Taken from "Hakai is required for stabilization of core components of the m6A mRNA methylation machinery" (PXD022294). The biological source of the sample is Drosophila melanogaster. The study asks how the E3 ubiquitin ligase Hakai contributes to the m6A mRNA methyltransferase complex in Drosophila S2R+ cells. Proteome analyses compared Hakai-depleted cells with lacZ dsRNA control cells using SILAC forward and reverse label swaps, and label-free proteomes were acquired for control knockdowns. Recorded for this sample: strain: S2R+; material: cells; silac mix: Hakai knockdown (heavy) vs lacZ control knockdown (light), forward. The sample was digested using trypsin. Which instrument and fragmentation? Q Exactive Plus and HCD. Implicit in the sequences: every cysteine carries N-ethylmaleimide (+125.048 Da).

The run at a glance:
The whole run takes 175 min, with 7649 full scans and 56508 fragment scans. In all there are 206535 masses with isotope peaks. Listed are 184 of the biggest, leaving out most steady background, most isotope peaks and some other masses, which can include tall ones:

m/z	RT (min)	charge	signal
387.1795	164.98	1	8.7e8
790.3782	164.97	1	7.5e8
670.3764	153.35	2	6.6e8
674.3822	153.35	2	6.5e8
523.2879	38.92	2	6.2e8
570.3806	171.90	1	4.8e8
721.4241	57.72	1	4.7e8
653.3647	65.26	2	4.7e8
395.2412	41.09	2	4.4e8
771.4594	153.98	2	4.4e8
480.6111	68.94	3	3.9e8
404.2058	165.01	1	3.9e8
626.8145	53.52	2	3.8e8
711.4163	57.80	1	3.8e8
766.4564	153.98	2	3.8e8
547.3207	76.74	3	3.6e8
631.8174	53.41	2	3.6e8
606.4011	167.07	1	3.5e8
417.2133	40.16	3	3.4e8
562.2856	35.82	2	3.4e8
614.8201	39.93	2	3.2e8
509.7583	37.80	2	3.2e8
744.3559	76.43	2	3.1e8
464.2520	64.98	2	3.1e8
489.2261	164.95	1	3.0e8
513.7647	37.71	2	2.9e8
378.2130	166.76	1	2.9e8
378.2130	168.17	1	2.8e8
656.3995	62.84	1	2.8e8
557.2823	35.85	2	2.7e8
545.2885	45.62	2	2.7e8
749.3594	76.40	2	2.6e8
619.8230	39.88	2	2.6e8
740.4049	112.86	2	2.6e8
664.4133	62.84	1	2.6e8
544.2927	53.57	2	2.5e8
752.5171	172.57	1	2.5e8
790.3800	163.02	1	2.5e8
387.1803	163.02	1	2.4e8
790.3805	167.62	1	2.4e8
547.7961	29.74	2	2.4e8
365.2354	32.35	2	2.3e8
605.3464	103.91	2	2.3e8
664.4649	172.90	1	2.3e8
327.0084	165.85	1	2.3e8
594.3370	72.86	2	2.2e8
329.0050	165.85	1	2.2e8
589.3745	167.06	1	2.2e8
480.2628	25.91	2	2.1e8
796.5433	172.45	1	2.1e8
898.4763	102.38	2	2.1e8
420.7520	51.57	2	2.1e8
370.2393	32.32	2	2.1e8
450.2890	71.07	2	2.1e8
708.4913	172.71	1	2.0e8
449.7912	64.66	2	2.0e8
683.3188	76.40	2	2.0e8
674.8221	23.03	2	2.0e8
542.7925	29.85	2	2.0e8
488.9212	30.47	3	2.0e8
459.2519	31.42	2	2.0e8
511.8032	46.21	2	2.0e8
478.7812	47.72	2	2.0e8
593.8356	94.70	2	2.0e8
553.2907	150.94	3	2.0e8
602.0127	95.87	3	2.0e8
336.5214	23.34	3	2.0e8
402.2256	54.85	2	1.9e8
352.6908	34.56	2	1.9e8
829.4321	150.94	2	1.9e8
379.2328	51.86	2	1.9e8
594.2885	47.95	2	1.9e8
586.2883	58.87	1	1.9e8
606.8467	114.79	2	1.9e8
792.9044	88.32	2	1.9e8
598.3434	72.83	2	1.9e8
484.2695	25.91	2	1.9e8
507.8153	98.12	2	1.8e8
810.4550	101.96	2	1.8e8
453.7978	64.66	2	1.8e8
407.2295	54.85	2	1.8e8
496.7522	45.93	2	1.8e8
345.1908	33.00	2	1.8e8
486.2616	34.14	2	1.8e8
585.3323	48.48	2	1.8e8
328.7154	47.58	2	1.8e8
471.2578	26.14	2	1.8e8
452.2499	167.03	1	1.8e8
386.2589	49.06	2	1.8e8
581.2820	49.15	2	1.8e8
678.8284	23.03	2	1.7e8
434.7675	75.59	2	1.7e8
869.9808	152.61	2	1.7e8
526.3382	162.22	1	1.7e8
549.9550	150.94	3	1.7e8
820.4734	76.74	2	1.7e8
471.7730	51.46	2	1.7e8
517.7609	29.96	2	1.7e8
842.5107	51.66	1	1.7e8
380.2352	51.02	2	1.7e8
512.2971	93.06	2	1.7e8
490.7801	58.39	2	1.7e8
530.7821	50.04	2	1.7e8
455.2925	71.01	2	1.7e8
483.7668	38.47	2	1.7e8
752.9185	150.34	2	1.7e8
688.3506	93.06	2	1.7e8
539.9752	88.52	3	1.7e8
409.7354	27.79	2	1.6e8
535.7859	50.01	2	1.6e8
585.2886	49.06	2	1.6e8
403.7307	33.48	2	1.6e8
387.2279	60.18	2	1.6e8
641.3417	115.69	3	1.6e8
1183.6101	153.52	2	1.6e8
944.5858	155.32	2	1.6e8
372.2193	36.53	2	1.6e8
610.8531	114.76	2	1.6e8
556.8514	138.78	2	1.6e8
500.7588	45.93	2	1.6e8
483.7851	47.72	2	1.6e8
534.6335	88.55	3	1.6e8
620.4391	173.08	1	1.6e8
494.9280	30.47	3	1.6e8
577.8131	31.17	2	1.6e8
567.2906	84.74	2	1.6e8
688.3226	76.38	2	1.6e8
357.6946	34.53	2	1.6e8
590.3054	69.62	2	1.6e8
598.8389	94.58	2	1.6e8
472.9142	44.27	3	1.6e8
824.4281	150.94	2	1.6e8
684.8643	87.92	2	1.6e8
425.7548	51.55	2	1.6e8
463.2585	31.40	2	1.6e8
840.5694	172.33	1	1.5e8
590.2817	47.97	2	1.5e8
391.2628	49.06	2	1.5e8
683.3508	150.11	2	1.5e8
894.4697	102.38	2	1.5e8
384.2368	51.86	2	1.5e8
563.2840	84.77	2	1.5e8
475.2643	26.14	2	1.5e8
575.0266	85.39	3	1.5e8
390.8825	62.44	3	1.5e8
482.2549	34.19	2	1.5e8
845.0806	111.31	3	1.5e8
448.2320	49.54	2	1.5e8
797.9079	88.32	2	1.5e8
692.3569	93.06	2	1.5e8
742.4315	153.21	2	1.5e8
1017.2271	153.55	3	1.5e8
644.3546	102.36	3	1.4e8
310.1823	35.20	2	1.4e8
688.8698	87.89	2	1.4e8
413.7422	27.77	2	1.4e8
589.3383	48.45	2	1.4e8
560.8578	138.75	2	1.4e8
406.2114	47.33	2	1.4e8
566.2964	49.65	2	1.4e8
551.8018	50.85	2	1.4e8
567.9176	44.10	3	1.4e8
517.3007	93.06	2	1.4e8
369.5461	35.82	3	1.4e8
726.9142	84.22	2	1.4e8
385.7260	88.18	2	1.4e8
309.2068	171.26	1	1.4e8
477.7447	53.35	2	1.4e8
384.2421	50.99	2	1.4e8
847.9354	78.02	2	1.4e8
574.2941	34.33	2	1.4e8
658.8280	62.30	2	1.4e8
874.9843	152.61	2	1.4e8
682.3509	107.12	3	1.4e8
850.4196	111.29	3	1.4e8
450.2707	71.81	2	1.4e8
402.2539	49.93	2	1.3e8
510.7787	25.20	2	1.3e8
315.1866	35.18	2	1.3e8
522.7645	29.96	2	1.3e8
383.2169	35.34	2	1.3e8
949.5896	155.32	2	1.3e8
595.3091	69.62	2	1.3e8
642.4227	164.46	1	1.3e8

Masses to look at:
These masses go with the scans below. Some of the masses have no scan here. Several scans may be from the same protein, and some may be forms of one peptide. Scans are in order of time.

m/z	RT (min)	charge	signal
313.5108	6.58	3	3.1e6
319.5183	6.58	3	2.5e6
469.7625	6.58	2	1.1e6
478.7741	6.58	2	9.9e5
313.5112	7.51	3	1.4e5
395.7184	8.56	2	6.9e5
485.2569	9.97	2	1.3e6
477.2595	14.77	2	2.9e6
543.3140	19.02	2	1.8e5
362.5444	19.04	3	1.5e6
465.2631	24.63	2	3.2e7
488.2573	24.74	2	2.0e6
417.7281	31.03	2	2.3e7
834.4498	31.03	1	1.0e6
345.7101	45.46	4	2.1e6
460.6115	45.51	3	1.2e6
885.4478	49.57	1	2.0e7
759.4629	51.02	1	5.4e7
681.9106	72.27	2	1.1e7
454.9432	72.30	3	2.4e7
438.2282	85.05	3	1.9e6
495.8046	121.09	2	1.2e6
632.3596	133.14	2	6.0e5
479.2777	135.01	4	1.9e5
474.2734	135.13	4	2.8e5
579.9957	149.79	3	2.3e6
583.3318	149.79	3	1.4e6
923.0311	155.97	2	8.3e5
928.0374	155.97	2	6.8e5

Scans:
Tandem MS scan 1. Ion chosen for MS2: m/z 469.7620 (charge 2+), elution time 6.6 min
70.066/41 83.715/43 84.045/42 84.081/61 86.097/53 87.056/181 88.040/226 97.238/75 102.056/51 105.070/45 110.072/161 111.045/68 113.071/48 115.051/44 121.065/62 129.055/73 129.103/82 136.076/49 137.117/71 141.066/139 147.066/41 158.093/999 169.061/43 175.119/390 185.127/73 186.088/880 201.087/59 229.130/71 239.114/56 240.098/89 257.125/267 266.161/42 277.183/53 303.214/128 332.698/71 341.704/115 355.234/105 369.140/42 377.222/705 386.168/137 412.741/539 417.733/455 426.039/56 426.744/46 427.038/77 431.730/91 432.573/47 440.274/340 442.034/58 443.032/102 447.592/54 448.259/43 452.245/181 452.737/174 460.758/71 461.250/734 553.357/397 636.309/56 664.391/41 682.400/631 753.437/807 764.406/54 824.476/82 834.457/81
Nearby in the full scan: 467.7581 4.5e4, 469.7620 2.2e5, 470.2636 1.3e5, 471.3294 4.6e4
Peptide call: NAAELHKR
ID confidence: confident
Source protein: Glucosidase 2 subunit beta (GCS2beta, Q9VJD1)
Marked peaks:
158.093  a2
186.088  b2
753.437  y6
461.250  precursor-NH3++
377.222  y6++
682.400  y5
412.741  y7++
553.357  y4
175.119  y1
440.274  y3
257.125  b3
87.056  a1
110.072  H immonium
386.168  b4
303.214  y2
341.704  y5++
240.098  b3-NH3
824.476  y7
229.130  a3
332.698  y5-H2O++
460.758  precursor-H2O++
84.081  K-NH3 immonium
201.087  internal-AE
636.309  b6
239.114  b3-H2O
764.406  b7
86.097  L/I immonium
277.183  y4++
102.056  E immonium
169.061  b2-NH3
266.161  internal-HK
84.045  E-H2O immonium
369.140  b4-NH3
664.391  y5-H2O

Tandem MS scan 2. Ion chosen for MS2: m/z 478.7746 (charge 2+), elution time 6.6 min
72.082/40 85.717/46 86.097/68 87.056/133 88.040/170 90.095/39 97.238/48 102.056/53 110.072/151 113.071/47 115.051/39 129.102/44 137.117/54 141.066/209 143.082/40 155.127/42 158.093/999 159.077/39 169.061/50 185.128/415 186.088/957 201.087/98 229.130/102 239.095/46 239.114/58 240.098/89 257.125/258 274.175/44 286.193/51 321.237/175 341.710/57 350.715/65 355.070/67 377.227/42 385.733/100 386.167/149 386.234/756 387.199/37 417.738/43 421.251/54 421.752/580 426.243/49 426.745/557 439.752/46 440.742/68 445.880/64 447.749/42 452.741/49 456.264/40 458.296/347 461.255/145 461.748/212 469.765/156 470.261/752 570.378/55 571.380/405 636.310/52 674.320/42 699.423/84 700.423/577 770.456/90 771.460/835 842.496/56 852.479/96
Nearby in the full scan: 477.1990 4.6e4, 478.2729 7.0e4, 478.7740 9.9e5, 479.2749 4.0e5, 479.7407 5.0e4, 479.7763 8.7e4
Against scan 1, this peptide measures about 18.03 Da heavier. Recurring here: that scan's b2, b3, b4 and b6. Shifted by that mass, divided by the ion's charge: that scan's y2 to 321.237, y3 to 458.296, y4 to 571.380, y4++ to 286.193, y5 to 700.423.
Peptide call: NAAELHK[Label:13C(6)15N(2)]R[Label:13C(6)15N(4)]
ID confidence: confident
Source protein: Glucosidase 2 subunit beta (GCS2beta, Q9VJD1)
Marked peaks:
158.093  a2
186.088  b2
771.460  y6
386.234  y6++
470.261  precursor-NH3++
421.752  y7++
700.423  y5
185.128  y1
571.380  y4
458.296  y3
257.125  b3
321.237  y2
469.765  precursor-H2O++
110.072  H immonium
386.167  b4
87.056  a1
229.130  a3
201.087  internal-AE
240.098  b3-NH3
86.097  L/I immonium
350.715  y5++
239.114  b3-H2O
341.710  y5-H2O++
842.496  y7
102.056  E immonium
636.310  b6
286.193  y4++
169.061  b2-NH3
274.175  internal-HK[Label:13C(6)15N(2)]
377.227  y6-H2O++
143.082  internal-AA

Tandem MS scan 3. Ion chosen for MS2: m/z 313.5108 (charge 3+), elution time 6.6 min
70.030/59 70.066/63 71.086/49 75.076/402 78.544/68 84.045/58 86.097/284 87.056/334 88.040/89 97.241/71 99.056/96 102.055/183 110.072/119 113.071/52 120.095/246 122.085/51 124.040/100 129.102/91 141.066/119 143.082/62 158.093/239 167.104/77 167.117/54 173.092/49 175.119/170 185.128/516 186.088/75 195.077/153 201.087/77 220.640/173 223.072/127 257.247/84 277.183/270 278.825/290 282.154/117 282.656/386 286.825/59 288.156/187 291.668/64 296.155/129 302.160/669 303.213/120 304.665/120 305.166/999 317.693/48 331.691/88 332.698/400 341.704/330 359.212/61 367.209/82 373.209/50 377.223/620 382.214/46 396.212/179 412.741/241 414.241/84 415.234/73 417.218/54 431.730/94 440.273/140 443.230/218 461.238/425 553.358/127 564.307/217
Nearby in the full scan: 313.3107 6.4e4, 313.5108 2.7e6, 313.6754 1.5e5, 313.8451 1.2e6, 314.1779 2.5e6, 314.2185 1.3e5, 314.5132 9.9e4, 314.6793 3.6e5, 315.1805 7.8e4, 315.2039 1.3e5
The same neutral mass as scan 1, in a different charge state and at about the same time. Recurring here: scan 1's y1, y2, y3, y4, y4++, y5++, y6++ and y7++.
Peptide call: NAAELHKR
ID confidence: confident
Source protein: Glucosidase 2 subunit beta (GCS2beta, Q9VJD1)
Marked peaks:
377.223  y6++
332.698  y5-H2O++
87.056  a1
341.704  y5++
86.097  L/I immonium
277.183  y4++
412.741  y7++
158.093  a2
102.055  E immonium
220.640  y3++
175.119  y1
440.273  y3
553.358  y4
303.213  y2
110.072  H immonium
186.088  b2
84.045  E-H2O immonium

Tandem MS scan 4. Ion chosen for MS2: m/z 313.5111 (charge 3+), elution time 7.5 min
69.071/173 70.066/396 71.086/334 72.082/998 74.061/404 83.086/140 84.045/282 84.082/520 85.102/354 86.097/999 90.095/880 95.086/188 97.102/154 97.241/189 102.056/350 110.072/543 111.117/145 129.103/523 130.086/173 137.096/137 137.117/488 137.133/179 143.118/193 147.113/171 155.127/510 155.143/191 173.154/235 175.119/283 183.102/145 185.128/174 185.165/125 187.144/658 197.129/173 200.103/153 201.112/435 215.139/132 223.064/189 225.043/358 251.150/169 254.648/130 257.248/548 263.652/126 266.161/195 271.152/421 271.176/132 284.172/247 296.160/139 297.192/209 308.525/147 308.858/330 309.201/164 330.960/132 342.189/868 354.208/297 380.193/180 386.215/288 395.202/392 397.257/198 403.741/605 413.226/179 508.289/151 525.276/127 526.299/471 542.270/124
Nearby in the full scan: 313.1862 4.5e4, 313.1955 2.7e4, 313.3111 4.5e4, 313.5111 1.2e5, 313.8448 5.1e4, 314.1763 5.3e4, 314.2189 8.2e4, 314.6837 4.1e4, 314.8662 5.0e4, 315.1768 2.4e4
Peptide call: RNAAELHK
ID confidence: confident
Source protein: Glucosidase 2 subunit beta (GCS2beta, Q9VJD1)
Marked peaks:
86.097  L/I immonium
342.189  b3
110.072  H immonium
129.103  y1-H2O
84.082  K-NH3 immonium
526.299  y4
271.152  b2
74.061  y1++
102.056  E immonium
84.045  E-H2O immonium
284.172  y2
397.257  y3
266.161  y2-H2O
380.193  internal-ELH
413.226  b4
130.086  y1-NH3
147.113  y1
508.289  y4-H2O
254.648  y4-H2O++
263.652  y4++
542.270  b5

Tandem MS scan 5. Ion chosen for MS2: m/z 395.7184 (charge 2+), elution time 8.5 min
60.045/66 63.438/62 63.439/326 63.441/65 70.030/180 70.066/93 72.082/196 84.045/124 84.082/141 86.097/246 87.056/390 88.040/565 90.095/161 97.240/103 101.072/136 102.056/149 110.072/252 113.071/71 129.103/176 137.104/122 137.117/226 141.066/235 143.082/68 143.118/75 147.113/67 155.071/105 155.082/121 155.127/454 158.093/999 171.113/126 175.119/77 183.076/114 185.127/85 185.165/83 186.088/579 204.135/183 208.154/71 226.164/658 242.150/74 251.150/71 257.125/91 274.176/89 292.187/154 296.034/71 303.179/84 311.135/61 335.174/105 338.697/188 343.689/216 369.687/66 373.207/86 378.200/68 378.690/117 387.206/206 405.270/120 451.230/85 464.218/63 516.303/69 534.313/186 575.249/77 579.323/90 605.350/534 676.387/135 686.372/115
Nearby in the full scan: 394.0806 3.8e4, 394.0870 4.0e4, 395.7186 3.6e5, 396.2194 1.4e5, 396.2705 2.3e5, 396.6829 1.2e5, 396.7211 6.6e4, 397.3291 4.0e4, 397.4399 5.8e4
Against scan 1, the neutral mass is about 148.09 Da lighter. The peaks in common include scan 1's b2 and b3. Moved by the same mass: that scan's y2 to 155.127 (y1 here), y3 to 292.187 (y2 here), y4 to 405.270 (y3 here), y5 to 534.313 (y4 here), y6 to 605.350 (y5 here).
Peptide call: NAAELHK[Label:13C(6)15N(2)]
ID confidence: confident
Source protein: Glucosidase 2 subunit beta (GCS2beta, Q9VJD1)
Marked peaks:
158.093  a2
186.088  b2
605.350  y5
155.127  y1
87.056  a1
110.072  H immonium
86.097  L/I immonium
137.117  y1-H2O
387.206  precursor-NH3++
338.697  y6++
534.313  y4
292.187  y2
102.056  E immonium
676.387  y6
84.045  E-H2O immonium
405.270  y3
257.125  b3
274.176  y2-H2O
451.230  internal-AELH
303.179  y5++
251.150  internal-LH
516.303  y4-H2O
143.082  internal-AA

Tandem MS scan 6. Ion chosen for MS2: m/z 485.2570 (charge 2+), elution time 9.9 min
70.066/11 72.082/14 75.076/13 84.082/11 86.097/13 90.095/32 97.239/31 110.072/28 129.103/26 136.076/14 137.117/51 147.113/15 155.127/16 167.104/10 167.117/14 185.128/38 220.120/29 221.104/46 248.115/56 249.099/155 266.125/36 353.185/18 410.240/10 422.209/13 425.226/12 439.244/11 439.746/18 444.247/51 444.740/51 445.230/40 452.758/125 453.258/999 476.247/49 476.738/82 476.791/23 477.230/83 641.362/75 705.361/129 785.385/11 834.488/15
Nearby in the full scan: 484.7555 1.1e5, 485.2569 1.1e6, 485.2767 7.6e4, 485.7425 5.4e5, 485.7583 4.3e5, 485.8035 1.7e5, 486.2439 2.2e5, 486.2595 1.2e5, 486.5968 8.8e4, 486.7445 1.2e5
Peptide call: no peptide assigned

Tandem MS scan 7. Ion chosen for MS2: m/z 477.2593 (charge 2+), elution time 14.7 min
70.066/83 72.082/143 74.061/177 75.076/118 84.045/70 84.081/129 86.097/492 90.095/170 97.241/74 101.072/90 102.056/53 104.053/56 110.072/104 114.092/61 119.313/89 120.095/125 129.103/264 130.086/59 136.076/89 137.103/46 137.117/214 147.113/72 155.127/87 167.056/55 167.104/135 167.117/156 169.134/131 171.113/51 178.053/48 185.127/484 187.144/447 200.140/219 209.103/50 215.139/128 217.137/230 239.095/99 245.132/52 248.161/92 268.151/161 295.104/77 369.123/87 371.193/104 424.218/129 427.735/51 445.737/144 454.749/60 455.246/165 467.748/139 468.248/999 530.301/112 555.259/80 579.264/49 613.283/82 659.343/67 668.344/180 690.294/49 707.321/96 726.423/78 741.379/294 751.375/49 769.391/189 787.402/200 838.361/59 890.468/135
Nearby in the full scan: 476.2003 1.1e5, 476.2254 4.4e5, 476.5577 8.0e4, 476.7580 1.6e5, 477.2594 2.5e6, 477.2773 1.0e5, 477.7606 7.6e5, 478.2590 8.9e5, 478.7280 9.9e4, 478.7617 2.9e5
Peptide call: R[Label:13C(6)15N(4)]QEMITR[Label:13C(6)15N(4)]
ID confidence: confident
Source protein: Glucosidase 2 subunit beta (GCS2beta, Q9VJD1)
Marked peaks:
86.097  L/I immonium
185.127  y1
787.402  y6
769.391  b6
668.344  b5
74.061  T immonium
167.117  y1-H2O
424.218  b3
530.301  y4
101.072  Q immonium
555.259  b4
84.045  E-H2O immonium
659.343  y5
104.053  M immonium
102.056  E immonium
751.375  b6-H2O

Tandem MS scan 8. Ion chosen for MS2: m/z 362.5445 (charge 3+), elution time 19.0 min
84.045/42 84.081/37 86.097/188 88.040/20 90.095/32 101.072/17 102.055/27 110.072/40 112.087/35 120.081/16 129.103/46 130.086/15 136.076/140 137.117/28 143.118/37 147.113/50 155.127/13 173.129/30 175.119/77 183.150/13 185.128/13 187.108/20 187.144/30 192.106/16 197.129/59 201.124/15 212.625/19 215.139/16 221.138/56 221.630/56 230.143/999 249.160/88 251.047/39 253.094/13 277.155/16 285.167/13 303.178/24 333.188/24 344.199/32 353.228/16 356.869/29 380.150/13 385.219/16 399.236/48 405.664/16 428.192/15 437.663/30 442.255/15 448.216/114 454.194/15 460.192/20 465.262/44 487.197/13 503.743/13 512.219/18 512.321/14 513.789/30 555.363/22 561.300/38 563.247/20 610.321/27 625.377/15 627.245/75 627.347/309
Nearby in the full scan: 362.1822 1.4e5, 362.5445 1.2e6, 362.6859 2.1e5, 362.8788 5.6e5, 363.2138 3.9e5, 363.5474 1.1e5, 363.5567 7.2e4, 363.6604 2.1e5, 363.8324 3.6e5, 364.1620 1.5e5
Peptide call: RLELDQRR
ID confidence: confident
Source protein: Glucosidase 2 subunit beta (GCS2beta, Q9VJD1)
Marked peaks:
230.143  y3++
627.347  b5
86.097  L/I immonium
175.119  y1
221.630  y3-NH3++
399.236  b3
465.262  y7++
84.045  E-H2O immonium
112.087  R-NH3 immonium
344.199  y5++
356.869  precursor-NH3+++
610.321  b5-NH3
102.055  E immonium
88.040  D immonium
101.072  Q immonium
442.255  y3-NH3
512.321  b4
285.167  internal-QR

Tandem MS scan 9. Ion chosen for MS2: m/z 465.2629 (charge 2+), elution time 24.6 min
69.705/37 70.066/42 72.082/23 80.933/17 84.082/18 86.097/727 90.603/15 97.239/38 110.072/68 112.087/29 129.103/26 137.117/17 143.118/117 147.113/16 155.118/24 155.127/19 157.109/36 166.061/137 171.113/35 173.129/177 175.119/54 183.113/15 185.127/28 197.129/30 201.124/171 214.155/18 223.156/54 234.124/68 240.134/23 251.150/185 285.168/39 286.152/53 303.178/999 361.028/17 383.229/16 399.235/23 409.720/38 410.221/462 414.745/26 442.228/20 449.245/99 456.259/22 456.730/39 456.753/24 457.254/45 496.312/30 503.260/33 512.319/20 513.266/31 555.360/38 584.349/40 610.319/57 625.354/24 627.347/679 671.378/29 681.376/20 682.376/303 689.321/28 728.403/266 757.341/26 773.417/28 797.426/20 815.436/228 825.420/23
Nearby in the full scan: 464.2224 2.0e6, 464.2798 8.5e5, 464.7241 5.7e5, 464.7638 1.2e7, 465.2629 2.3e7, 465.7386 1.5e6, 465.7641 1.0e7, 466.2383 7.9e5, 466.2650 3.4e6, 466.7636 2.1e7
Compared with scan 8, this peptide measures about 156.10 Da lighter. The peaks in common include that scan's b3, b4, b5 and y1.
Peptide call: RLELDQR
ID confidence: probable
Source protein: Glucosidase 2 subunit beta (GCS2beta, Q9VJD1)
Marked peaks:
303.178  y2
86.097  L/I immonium
627.347  b5
610.319  b5-NH3
175.119  y1
286.152  y2-NH3
285.168  y2-H2O
157.109  y1-H2O
112.087  R-NH3 immonium
773.417  y6
456.753  precursor-NH3++
399.235  b3
456.259  precursor-H2O++
512.319  b4

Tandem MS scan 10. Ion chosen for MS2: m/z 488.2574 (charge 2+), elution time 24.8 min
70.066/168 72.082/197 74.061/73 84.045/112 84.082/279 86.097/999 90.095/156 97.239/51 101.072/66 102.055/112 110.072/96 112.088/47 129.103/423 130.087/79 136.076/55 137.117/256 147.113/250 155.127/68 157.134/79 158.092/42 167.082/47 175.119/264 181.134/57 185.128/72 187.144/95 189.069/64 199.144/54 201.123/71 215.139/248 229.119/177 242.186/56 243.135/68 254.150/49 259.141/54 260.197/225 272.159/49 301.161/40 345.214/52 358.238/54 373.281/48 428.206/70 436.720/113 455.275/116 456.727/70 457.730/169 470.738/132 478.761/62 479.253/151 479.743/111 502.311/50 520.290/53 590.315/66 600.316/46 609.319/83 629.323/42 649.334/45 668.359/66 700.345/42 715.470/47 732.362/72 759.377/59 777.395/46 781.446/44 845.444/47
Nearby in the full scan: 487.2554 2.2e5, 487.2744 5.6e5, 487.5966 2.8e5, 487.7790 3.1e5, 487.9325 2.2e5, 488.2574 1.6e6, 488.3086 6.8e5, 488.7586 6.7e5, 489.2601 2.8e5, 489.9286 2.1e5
Peptide call: [Acetyl]-RQEMITR
ID confidence: likely
Source protein: Glucosidase 2 subunit beta (GCS2beta, Q9VJD1), if the peptide is right
Marked peaks:
86.097  L/I immonium
175.119  y1
479.253  precursor-H2O++
84.045  E-H2O immonium
102.055  E immonium
479.743  precursor-NH3++
74.061  T immonium
101.072  Q immonium
759.377  y6-H2O
259.141  y2-NH3
520.290  y4
112.088  R-NH3 immonium
777.395  y6
649.334  y5
700.345  b5
158.092  y1-NH3

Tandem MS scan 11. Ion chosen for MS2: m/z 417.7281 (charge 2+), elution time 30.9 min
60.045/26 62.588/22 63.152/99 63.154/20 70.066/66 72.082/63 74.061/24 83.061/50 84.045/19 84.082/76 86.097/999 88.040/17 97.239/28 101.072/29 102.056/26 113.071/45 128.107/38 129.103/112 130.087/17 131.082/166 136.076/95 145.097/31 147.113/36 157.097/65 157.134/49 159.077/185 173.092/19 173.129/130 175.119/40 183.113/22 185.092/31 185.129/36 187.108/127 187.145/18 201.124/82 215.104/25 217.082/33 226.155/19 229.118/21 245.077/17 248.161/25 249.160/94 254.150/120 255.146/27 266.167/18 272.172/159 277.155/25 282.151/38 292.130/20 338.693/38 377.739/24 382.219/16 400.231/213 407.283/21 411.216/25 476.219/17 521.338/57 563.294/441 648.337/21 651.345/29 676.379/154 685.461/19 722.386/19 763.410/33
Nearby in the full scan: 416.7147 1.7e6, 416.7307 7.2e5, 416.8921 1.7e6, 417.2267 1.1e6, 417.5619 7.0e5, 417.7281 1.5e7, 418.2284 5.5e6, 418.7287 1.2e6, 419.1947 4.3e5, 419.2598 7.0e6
Peptide call: ASLYQPR
ID confidence: confident
Source protein: Glucosidase 2 subunit beta (GCS2beta, Q9VJD1)
Marked peaks:
86.097  L/I immonium
563.294  y4
400.231  y3
159.077  b2
131.082  a2
272.172  y2
676.379  y5
173.129  internal-SL-CO
254.150  b3-H2O
136.076  Y immonium
249.160  internal-LY-CO
201.124  internal-SL
70.066  P immonium
175.119  y1
338.693  y5++
282.151  y4++
763.410  y6
101.072  Q immonium
255.146  y2-NH3
60.045  S immonium
277.155  internal-LY
183.113  internal-SL-H2O
292.130  internal-YQ
84.045  Q-NH3 immonium
382.219  y3-H2O

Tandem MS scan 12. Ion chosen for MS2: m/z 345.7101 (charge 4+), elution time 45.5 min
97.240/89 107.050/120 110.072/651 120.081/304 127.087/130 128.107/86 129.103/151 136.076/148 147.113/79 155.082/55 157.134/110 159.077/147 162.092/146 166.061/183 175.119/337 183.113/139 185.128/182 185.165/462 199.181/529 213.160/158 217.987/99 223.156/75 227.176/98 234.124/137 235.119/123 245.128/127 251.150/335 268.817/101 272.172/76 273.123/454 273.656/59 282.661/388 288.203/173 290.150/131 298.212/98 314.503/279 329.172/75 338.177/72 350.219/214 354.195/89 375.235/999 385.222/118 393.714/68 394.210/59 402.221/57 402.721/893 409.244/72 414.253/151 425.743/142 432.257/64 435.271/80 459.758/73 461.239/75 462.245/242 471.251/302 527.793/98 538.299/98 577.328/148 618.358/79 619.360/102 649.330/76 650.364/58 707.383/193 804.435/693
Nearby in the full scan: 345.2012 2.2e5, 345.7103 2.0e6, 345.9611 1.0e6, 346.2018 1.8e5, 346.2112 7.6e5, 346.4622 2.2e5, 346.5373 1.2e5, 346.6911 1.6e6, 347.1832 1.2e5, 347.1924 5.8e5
Peptide call: IIVIHPGSQHLR[Label:13C(6)15N(4)]
ID confidence: confident
Source protein: Actin-related protein 8 (Arp8, Q9VX09)
Marked peaks:
402.721  y7++
804.435  y7
110.072  H immonium
199.181  a2
185.165  internal-IV-CO
251.150  internal-IH
471.251  y8++
314.503  y8+++
462.245  y8-H2O++
350.219  internal-VIH
707.383  y6
185.128  y1
213.160  internal-IV
577.328  y10++
127.087  internal-PG-CO
235.119  internal-HP
385.222  y10+++
268.817  y7+++
298.212  y2
227.176  b2
527.793  y9++
354.195  y6++
435.271  y3
223.156  internal-IH-CO
393.714  y7-H2O++
273.656  y4-NH3++
394.210  y7-NH3++
650.364  y5
155.082  internal-PG

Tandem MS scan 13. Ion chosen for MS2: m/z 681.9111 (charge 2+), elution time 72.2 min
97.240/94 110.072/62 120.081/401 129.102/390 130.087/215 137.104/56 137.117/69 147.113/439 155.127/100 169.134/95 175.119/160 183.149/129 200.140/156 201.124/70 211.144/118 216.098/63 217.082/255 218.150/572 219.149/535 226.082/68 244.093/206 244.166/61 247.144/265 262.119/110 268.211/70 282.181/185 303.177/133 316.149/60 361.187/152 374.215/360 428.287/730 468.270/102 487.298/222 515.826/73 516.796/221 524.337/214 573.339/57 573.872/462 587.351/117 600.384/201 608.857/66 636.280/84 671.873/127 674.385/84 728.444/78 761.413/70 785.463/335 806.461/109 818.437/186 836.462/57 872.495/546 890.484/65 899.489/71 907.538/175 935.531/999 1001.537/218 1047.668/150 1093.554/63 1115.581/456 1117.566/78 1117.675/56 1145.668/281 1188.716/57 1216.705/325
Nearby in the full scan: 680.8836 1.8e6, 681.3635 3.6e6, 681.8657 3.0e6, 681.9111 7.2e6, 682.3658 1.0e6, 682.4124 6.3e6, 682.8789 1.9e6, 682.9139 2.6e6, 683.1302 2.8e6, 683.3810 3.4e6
Peptide call: SEVPRPLGVPLAK
ID confidence: confident
Source protein: Glucosidase 2 subunit beta (GCS2beta, Q9VJD1)
Marked peaks:
935.531  b9
428.287  y4
218.150  y2
573.872  y11++
147.113  y1
129.102  y1-H2O
1216.705  b12
1145.668  b11
217.082  b2
516.796  b10++
130.087  y1-NH3
524.337  y10++
282.181  internal-PLA
907.538  a9
200.140  y2-H2O
1047.668  y10
183.149  internal-PL-CO
211.144  internal-PL
468.270  b9++
515.826  y10-NH3++
201.124  y2-NH3
608.857  b12++
316.149  b3
836.462  b8
1188.716  a12
573.339  b11++
1117.675  a11

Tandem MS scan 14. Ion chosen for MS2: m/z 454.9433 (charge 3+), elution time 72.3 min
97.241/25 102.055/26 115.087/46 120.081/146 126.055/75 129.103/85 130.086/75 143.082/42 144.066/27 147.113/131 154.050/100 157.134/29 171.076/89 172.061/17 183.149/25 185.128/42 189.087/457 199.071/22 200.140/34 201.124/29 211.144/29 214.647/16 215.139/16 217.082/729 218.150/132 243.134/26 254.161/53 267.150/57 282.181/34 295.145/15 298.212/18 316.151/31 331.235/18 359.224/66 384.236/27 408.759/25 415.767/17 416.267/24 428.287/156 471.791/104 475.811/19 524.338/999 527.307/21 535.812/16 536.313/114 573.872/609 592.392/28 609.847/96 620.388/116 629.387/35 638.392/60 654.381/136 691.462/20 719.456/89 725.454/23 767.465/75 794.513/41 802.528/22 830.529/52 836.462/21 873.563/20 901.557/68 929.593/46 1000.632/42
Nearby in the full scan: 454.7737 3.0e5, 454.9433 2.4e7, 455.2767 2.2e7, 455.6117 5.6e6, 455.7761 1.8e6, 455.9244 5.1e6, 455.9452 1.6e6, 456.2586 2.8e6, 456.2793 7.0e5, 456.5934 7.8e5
The same neutral mass as scan 13, in a different charge state and at about the same time. Shared peaks include that scan's b2, b3, b8, y1, y2, y4, y10++ and y11++.
Peptide call: SEVPRPLGVPLAK
ID confidence: confident
Source protein: Glucosidase 2 subunit beta (GCS2beta, Q9VJD1)
Marked peaks:
524.338  y10++
217.082  b2
573.872  y11++
189.087  a2
428.287  y4
218.150  y2
147.113  y1
620.388  internal-PRPLGV
129.103  y1-H2O
130.086  y1-NH3
638.392  y12++
254.161  internal-PR
185.128  internal-LA
794.513  y8
629.387  y12-H2O++
200.140  y2-H2O
282.181  internal-PLA
316.151  b3
201.124  y2-NH3
157.134  internal-LA-CO
211.144  internal-PL
102.055  E immonium
183.149  internal-PL-CO
199.071  b2-H2O
836.462  b8
475.811  y9++
331.235  y3
214.647  y4++

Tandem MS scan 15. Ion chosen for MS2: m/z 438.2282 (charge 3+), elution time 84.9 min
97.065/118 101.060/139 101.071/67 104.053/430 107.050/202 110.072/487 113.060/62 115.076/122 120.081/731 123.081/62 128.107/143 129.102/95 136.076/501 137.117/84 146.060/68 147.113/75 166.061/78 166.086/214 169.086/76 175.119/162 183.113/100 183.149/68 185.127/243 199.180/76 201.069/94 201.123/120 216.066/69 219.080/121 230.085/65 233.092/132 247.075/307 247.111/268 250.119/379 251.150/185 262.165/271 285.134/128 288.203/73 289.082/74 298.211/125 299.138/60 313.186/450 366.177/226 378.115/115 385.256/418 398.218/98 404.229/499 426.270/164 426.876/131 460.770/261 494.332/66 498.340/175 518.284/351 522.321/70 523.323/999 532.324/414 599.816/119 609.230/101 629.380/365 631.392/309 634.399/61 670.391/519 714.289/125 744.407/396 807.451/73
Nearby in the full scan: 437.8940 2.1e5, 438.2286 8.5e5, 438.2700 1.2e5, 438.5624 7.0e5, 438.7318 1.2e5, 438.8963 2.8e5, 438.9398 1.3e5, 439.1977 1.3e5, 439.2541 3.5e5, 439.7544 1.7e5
Peptide call: NYDIHFPIQR[Label:13C(6)15N(4)]
ID confidence: confident
Source protein: Actin-related protein 8 (Arp8, Q9VX09)
Marked peaks:
523.323  y4
120.081  F immonium
670.391  y5
136.076  Y immonium
404.229  y6++
110.072  H immonium
313.186  y2
250.119  a2
518.284  y8++
262.165  y4++
460.770  y7++
185.127  y1
366.177  internal-DIH
251.150  internal-IH
426.270  y3
285.134  internal-HF
599.816  y9++
398.218  internal-IHF
807.451  y6
101.071  Q immonium

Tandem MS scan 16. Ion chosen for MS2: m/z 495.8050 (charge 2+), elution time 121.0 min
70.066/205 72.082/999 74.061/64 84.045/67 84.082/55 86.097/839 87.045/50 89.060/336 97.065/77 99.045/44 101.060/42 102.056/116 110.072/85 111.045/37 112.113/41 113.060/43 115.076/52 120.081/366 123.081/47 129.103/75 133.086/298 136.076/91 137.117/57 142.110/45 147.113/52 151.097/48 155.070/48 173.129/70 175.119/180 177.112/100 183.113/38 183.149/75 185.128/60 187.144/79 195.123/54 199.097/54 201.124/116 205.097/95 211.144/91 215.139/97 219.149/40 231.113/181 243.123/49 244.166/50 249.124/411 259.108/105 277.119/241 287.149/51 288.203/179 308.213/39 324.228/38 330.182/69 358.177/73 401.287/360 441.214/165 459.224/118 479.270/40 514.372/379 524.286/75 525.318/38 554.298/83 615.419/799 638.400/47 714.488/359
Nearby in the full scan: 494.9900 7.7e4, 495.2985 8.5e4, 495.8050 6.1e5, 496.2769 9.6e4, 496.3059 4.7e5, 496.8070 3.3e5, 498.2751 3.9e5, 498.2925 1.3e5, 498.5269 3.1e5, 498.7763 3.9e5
Peptide call: EFVTLLLR
ID confidence: confident
Source protein: Actin-related protein 8 (Arp8, Q9VX09)
Marked peaks:
72.082  V immonium
86.097  L/I immonium
615.419  y5
249.124  a2
514.372  y4
120.081  F immonium
401.287  y3
714.488  y6
277.119  b2
175.119  y1
288.203  y2
459.224  b4-H2O
102.056  a1
201.124  internal-VT
259.108  b2-H2O
215.139  internal-TL
187.144  internal-TL-CO
358.177  b3-H2O
173.129  internal-VT-CO
84.045  E-H2O immonium
74.061  T immonium
308.213  y5++
183.113  internal-VT-H2O

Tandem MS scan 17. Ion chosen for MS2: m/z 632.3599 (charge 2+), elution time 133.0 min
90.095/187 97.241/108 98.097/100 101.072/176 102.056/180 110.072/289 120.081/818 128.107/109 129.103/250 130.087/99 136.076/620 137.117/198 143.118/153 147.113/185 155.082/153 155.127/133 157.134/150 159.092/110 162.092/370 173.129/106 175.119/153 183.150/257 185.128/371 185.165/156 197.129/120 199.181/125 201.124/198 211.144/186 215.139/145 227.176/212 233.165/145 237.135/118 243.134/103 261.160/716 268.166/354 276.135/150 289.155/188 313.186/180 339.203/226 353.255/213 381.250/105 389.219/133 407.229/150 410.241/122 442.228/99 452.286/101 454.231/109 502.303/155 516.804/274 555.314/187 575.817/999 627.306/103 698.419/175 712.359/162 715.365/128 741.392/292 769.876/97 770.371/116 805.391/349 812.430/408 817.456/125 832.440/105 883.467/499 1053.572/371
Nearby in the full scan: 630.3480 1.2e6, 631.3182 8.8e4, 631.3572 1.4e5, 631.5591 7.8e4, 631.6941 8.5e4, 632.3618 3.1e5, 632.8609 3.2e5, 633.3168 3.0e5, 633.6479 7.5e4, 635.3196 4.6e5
Peptide call: LPGLAAWLEQR[Label:13C(6)15N(4)]
ID confidence: confident
Source protein: Actin-related protein 8 (Arp8, Q9VX09)
Marked peaks:
575.817  y10++
883.467  y7
812.430  y6
185.128  y1
1053.572  y9
268.166  b3
741.392  y5
183.150  a2
339.203  internal-PGLA
353.255  a4
555.314  y4
211.144  b2
102.056  E immonium
313.186  y2
101.072  Q immonium
410.241  internal-PGLAA
159.092  W immonium
381.250  b4
452.286  b5
442.228  y3

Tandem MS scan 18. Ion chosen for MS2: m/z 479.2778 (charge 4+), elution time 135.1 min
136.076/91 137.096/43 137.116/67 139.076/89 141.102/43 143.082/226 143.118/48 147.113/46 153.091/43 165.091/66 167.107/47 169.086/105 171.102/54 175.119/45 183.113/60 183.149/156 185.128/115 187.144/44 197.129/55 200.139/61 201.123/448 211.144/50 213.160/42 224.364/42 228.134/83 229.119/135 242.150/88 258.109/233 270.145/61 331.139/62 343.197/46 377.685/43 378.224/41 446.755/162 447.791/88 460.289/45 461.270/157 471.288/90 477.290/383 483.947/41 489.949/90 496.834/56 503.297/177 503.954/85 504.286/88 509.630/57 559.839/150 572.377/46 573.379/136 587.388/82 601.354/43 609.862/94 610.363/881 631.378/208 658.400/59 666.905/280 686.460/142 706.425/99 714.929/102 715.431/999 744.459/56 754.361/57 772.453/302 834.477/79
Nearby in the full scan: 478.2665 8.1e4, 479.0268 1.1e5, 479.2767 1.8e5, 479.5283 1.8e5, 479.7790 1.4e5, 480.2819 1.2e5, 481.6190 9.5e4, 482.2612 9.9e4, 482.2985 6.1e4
Peptide call: AADLNPLTLLHAVAYR[Label:13C(6)15N(4)]R[Label:13C(6)15N(4)]
ID confidence: confident
Source protein: Actin-related protein 8 (Arp8, Q9VX09)
Marked peaks:
715.431  y12++
610.363  y10++
201.123  internal-DL-CO
477.290  y12+++
772.453  y13++
666.905  y11++
258.109  b3
143.082  b2
503.297  y8++
446.755  y7++
183.149  internal-PL-CO
559.839  y9++
229.119  internal-DL
185.128  y1
706.425  y12-H2O++
136.076  Y immonium
242.150  internal-AVA
228.134  internal-LN
200.139  internal-LN-CO
211.144  internal-PL
601.354  y10-H2O++
378.224  y6++

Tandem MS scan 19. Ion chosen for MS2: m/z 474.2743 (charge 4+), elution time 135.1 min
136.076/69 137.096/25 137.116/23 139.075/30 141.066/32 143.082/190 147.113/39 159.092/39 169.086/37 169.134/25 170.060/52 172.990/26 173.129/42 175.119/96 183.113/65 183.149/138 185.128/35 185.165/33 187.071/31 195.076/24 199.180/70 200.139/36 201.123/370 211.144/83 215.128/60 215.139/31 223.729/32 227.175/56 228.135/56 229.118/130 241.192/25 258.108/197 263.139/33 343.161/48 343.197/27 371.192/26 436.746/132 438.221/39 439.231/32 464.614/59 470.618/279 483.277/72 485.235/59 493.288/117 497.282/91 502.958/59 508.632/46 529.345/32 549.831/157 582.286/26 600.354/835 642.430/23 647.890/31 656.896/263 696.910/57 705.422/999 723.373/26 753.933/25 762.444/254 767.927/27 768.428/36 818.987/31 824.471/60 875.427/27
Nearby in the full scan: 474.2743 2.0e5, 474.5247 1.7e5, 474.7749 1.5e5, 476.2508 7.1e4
Relative to scan 18, this peptide measures about 20.01 Da lighter. Recurring here: that scan's b2 and b3. Moved by the same mass, divided by the ion's charge: that scan's y7++ to 436.746, y8++ to 493.288, y9++ to 549.831, y10++ to 600.354, y11++ to 656.896.
Peptide call: AADLNPLTLLHAVAYRR
ID confidence: confident
Source protein: Actin-related protein 8 (Arp8, Q9VX09)
Marked peaks:
705.422  y12++
600.354  y10++
201.123  internal-DL-CO
470.618  y12+++
656.896  y11++
762.444  y13++
258.108  b3
143.082  b2
549.831  y9++
183.149  internal-PL-CO
436.746  y7++
229.118  internal-DL
493.288  y8++
175.119  y1
211.144  internal-PL
199.180  internal-LL-CO
136.076  Y immonium
485.235  b5
696.910  y12-NH3++
228.135  internal-LN
227.175  internal-LL
343.161  internal-DLN
508.632  y13+++
200.139  internal-LN-CO
818.987  y14++
187.071  internal-AD
647.890  y11-H2O++
215.139  internal-LT
343.197  a4
582.286  b6
371.192  b4
753.933  y13-NH3++

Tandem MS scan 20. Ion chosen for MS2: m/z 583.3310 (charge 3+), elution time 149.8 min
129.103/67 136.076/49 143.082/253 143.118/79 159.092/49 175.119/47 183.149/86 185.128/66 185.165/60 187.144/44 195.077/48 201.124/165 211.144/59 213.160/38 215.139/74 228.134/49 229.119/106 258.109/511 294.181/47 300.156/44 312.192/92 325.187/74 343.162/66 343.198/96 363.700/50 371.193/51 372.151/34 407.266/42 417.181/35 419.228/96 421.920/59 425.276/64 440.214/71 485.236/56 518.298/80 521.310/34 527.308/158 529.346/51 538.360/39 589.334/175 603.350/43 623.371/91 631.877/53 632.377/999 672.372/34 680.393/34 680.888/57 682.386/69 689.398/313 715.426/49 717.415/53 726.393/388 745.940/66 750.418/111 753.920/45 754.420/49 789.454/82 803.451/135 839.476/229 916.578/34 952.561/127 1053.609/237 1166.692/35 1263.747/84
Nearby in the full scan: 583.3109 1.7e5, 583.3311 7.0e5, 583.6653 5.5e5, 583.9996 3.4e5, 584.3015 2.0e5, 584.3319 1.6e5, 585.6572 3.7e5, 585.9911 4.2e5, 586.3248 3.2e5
Compared with scan 18, the neutral mass is about 166.11 Da lighter. The peaks in common include that scan's b2, b3 and y1. Moved by the same mass, divided by the ion's charge: scan 18's y7++ to 363.700 (y6++ here), y10++ to 527.308 (y9++ here), y12++ to 632.377 (y11++ here), y13++ to 689.398 (y12++ here).
Peptide call: AADLNPLTLLHAVAYR[Label:13C(6)15N(4)]
ID confidence: confident
Source protein: Actin-related protein 8 (Arp8, Q9VX09)
Marked peaks:
632.377  y11++
258.109  b3
726.393  y6
689.398  y12++
143.082  b2
1053.609  y9
839.476  y7
589.334  y5
201.124  internal-DL-CO
527.308  y9++
803.451  y14++
952.561  y8
229.119  internal-DL
419.228  y3
343.198  a4
312.192  internal-PLT
623.371  y11-H2O++
183.149  internal-PL-CO
1263.747  y11
518.298  y4
325.187  internal-LNP
215.139  internal-LT
440.214  internal-DLNP
185.128  y1
343.162  internal-DLN
745.940  y13++
425.276  internal-PLTL
211.144  internal-PL
680.888  y12-NH3++
485.236  b5
371.193  b4
363.700  y6++
228.134  internal-LN
136.076  Y immonium
294.181  internal-PLT-H2O
300.156  internal-ADL
187.144  internal-LT-CO
538.360  internal-PLTLL
1166.692  y10
680.393  y12-H2O++

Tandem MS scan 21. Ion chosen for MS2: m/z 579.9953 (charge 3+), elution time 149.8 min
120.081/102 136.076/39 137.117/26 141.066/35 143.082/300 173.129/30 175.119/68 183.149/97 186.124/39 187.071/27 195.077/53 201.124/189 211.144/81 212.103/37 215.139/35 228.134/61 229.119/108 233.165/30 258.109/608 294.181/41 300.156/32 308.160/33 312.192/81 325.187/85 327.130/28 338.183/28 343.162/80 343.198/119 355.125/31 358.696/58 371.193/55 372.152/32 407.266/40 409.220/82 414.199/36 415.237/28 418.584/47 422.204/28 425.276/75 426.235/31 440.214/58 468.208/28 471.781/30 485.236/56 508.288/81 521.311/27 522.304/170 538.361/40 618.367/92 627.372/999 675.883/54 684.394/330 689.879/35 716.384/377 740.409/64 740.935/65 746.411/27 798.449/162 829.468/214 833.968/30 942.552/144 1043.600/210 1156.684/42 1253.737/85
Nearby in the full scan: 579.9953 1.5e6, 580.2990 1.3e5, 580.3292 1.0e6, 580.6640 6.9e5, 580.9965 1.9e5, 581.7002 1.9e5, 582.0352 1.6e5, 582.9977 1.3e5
Compared with scan 20, the neutral mass is about 10.01 Da lighter. Shared peaks include scan 20's b2, b3, b4 and b5. Moved by the same mass, divided by the ion's charge: that scan's y1 to 175.119, y3 to 409.220, y4 to 508.288, y6 to 716.384, y6++ to 358.696.
Peptide call: AADLNPLTLLHAVAYR
ID confidence: confident
Source protein: Actin-related protein 8 (Arp8, Q9VX09)
Marked peaks:
627.372  y11++
258.109  b3
716.384  y6
684.394  y12++
143.082  b2
829.468  y7
1043.600  y9
201.124  internal-DL-CO
522.304  y9++
798.449  y14++
942.552  y8
343.198  a4
229.119  internal-DL
183.149  internal-PL-CO
618.367  y11-H2O++
1253.737  y11
325.187  internal-LNP
409.220  y3
211.144  internal-PL
312.192  internal-PLT
508.288  y4
343.162  internal-DLN
425.276  internal-PLTL
175.119  y1
740.935  y13++
228.134  internal-LN
440.214  internal-DLNP
358.696  y6++
485.236  b5
371.193  b4
675.883  y12-NH3++
1156.684  y10
294.181  internal-PLT-H2O
538.361  internal-PLTLL
136.076  Y immonium
212.103  internal-NP
414.199  internal-ADLN
215.139  internal-LT
300.156  internal-ADL
426.235  internal-NPLT
471.781  y8++
833.968  y15++
415.237  y7++
468.208  b5-NH3
338.183  y2
187.071  internal-AD

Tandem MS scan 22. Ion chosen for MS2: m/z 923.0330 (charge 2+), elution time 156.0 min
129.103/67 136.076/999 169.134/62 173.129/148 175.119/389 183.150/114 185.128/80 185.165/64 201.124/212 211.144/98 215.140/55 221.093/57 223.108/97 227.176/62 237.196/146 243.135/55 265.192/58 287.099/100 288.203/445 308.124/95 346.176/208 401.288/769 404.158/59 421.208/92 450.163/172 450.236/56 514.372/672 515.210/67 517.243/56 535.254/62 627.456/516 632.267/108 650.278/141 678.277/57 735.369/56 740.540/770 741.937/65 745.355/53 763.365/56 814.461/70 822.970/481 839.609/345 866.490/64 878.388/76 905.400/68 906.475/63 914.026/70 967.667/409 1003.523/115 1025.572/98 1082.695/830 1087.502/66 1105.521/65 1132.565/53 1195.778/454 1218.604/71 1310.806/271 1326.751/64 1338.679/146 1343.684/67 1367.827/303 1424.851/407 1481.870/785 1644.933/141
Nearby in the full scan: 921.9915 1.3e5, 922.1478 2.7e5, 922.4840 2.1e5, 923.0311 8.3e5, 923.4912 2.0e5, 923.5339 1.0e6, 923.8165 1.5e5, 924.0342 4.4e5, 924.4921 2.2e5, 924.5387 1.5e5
Peptide call: LSYGGGDLDQVLLLLLR
ID confidence: confident
Source protein: Actin-related protein 8 (Arp8, Q9VX09)
Marked peaks:
136.076  Y immonium
1082.695  y9
1481.870  y14
740.540  y6
401.288  y3
514.372  y4
627.456  y5
822.970  y15++
1195.778  y10
288.203  y2
967.667  y8
1424.851  y13
175.119  y1
839.609  y7
1367.827  y12
1310.806  y11
201.124  b2
346.176  b3-H2O
173.129  a2
1644.933  y15
650.278  b7
632.267  b7-H2O
287.099  internal-GGGD
308.124  internal-SYG
421.208  b4
878.388  b9
1218.604  b12
914.026  precursor-H2O++
814.461  y15-NH3++
1087.502  b11-H2O
1105.521  b11
866.490  y16++
227.176  internal-LL
535.254  b6
221.093  internal-YG
517.243  b6-H2O
735.369  a8
763.365  b8
745.355  b8-H2O

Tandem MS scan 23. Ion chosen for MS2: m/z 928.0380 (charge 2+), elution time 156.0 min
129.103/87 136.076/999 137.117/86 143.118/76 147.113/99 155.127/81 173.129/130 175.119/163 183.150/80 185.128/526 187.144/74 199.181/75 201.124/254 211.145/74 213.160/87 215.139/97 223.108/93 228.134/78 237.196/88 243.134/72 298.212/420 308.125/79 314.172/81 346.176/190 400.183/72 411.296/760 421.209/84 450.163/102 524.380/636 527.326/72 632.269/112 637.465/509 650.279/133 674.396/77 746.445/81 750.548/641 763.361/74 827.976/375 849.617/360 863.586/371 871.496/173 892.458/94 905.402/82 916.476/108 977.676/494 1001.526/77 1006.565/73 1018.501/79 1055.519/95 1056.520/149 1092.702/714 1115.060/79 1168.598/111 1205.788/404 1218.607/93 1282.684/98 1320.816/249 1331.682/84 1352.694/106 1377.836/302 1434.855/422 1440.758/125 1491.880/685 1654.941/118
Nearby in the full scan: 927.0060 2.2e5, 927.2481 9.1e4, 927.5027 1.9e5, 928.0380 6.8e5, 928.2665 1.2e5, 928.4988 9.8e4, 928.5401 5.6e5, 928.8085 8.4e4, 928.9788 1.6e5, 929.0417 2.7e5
Relative to scan 22, the neutral mass is about 10.01 Da heavier. Recurring here: scan 22's b2, b4, b7, b8 and b12. Shifted by that mass: that scan's y1 to 185.128, y2 to 298.212, y3 to 411.296, y4 to 524.380, y5 to 637.465.
Peptide call: LSYGGGDLDQVLLLLLR[Label:13C(6)15N(4)]
ID confidence: confident
Source protein: Actin-related protein 8 (Arp8, Q9VX09)
Marked peaks:
136.076  Y immonium
411.296  y3
1092.702  y9
1491.880  y14
750.548  y6
524.380  y4
185.128  y1
637.465  y5
977.676  y8
1434.855  y13
298.212  y2
1205.788  y10
827.976  y15++
849.617  y7
1377.836  y12
201.124  b2
1320.816  y11
346.176  b3-H2O
871.496  y16++
650.279  b7
173.129  a2
1654.941  y15
632.269  b7-H2O
1218.607  b12
213.160  internal-VL
1331.682  b13
421.209  b4
746.445  y14++
308.125  internal-SYG
228.134  internal-QV
763.361  b8

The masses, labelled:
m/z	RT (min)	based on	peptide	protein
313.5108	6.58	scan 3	NAAELHKR	GCS2beta
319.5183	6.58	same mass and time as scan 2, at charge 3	NAAELHK[Label:13C(6)15N(2)]R[Label:13C(6)15N(4)]	GCS2beta
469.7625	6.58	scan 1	NAAELHKR	GCS2beta
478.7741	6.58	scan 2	NAAELHK[Label:13C(6)15N(2)]R[Label:13C(6)15N(4)]	GCS2beta
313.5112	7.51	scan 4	RNAAELHK	GCS2beta
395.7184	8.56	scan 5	NAAELHK[Label:13C(6)15N(2)]	GCS2beta
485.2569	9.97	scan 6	no label	-
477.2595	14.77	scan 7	R[Label:13C(6)15N(4)]QEMITR[Label:13C(6)15N(4)]	GCS2beta
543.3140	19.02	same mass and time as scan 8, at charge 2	RLELDQRR	GCS2beta
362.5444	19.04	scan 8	RLELDQRR	GCS2beta
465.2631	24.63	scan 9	RLELDQR	GCS2beta
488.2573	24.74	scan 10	[Acetyl]-RQEMITR (uncertain)	GCS2beta, if the peptide is right
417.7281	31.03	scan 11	ASLYQPR	GCS2beta
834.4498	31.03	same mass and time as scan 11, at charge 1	ASLYQPR	GCS2beta
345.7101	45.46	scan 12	IIVIHPGSQHLR[Label:13C(6)15N(4)]	Arp8
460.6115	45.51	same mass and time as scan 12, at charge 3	IIVIHPGSQHLR[Label:13C(6)15N(4)]	Arp8
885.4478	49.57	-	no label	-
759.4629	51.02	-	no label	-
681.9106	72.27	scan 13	SEVPRPLGVPLAK	GCS2beta
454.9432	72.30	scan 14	SEVPRPLGVPLAK	GCS2beta
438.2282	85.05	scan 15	NYDIHFPIQR[Label:13C(6)15N(4)]	Arp8
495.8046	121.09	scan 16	EFVTLLLR	Arp8
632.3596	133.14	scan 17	LPGLAAWLEQR[Label:13C(6)15N(4)]	Arp8
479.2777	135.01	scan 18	AADLNPLTLLHAVAYR[Label:13C(6)15N(4)]R[Label:13C(6)15N(4)]	Arp8
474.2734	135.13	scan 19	AADLNPLTLLHAVAYRR	Arp8
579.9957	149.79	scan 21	AADLNPLTLLHAVAYR	Arp8
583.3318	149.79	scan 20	AADLNPLTLLHAVAYR[Label:13C(6)15N(4)]	Arp8
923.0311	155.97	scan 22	LSYGGGDLDQVLLLLLR	Arp8
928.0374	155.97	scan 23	LSYGGGDLDQVLLLLLR[Label:13C(6)15N(4)]	Arp8

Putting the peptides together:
- Scans 1, 2, 3, 4, 5, 7, 8, 9, 11, 13 and 14: 8 peptides of Glucosidase 2 subunit beta (GCS2beta, Q9VJD1). These scans cover residues 27-46, 142-150, 155-161 and 173-180 of its 548 residues. Scan 10 may belong here too.
- Scans 12, 15, 16, 17, 18, 19, 20, 21, 22 and 23: 7 peptides of Actin-related protein 8 (Arp8, Q9VX09). These scans cover residues 35-46, 50-66, 174-183, 242-249, 302-318 and 536-546 of its 607 residues.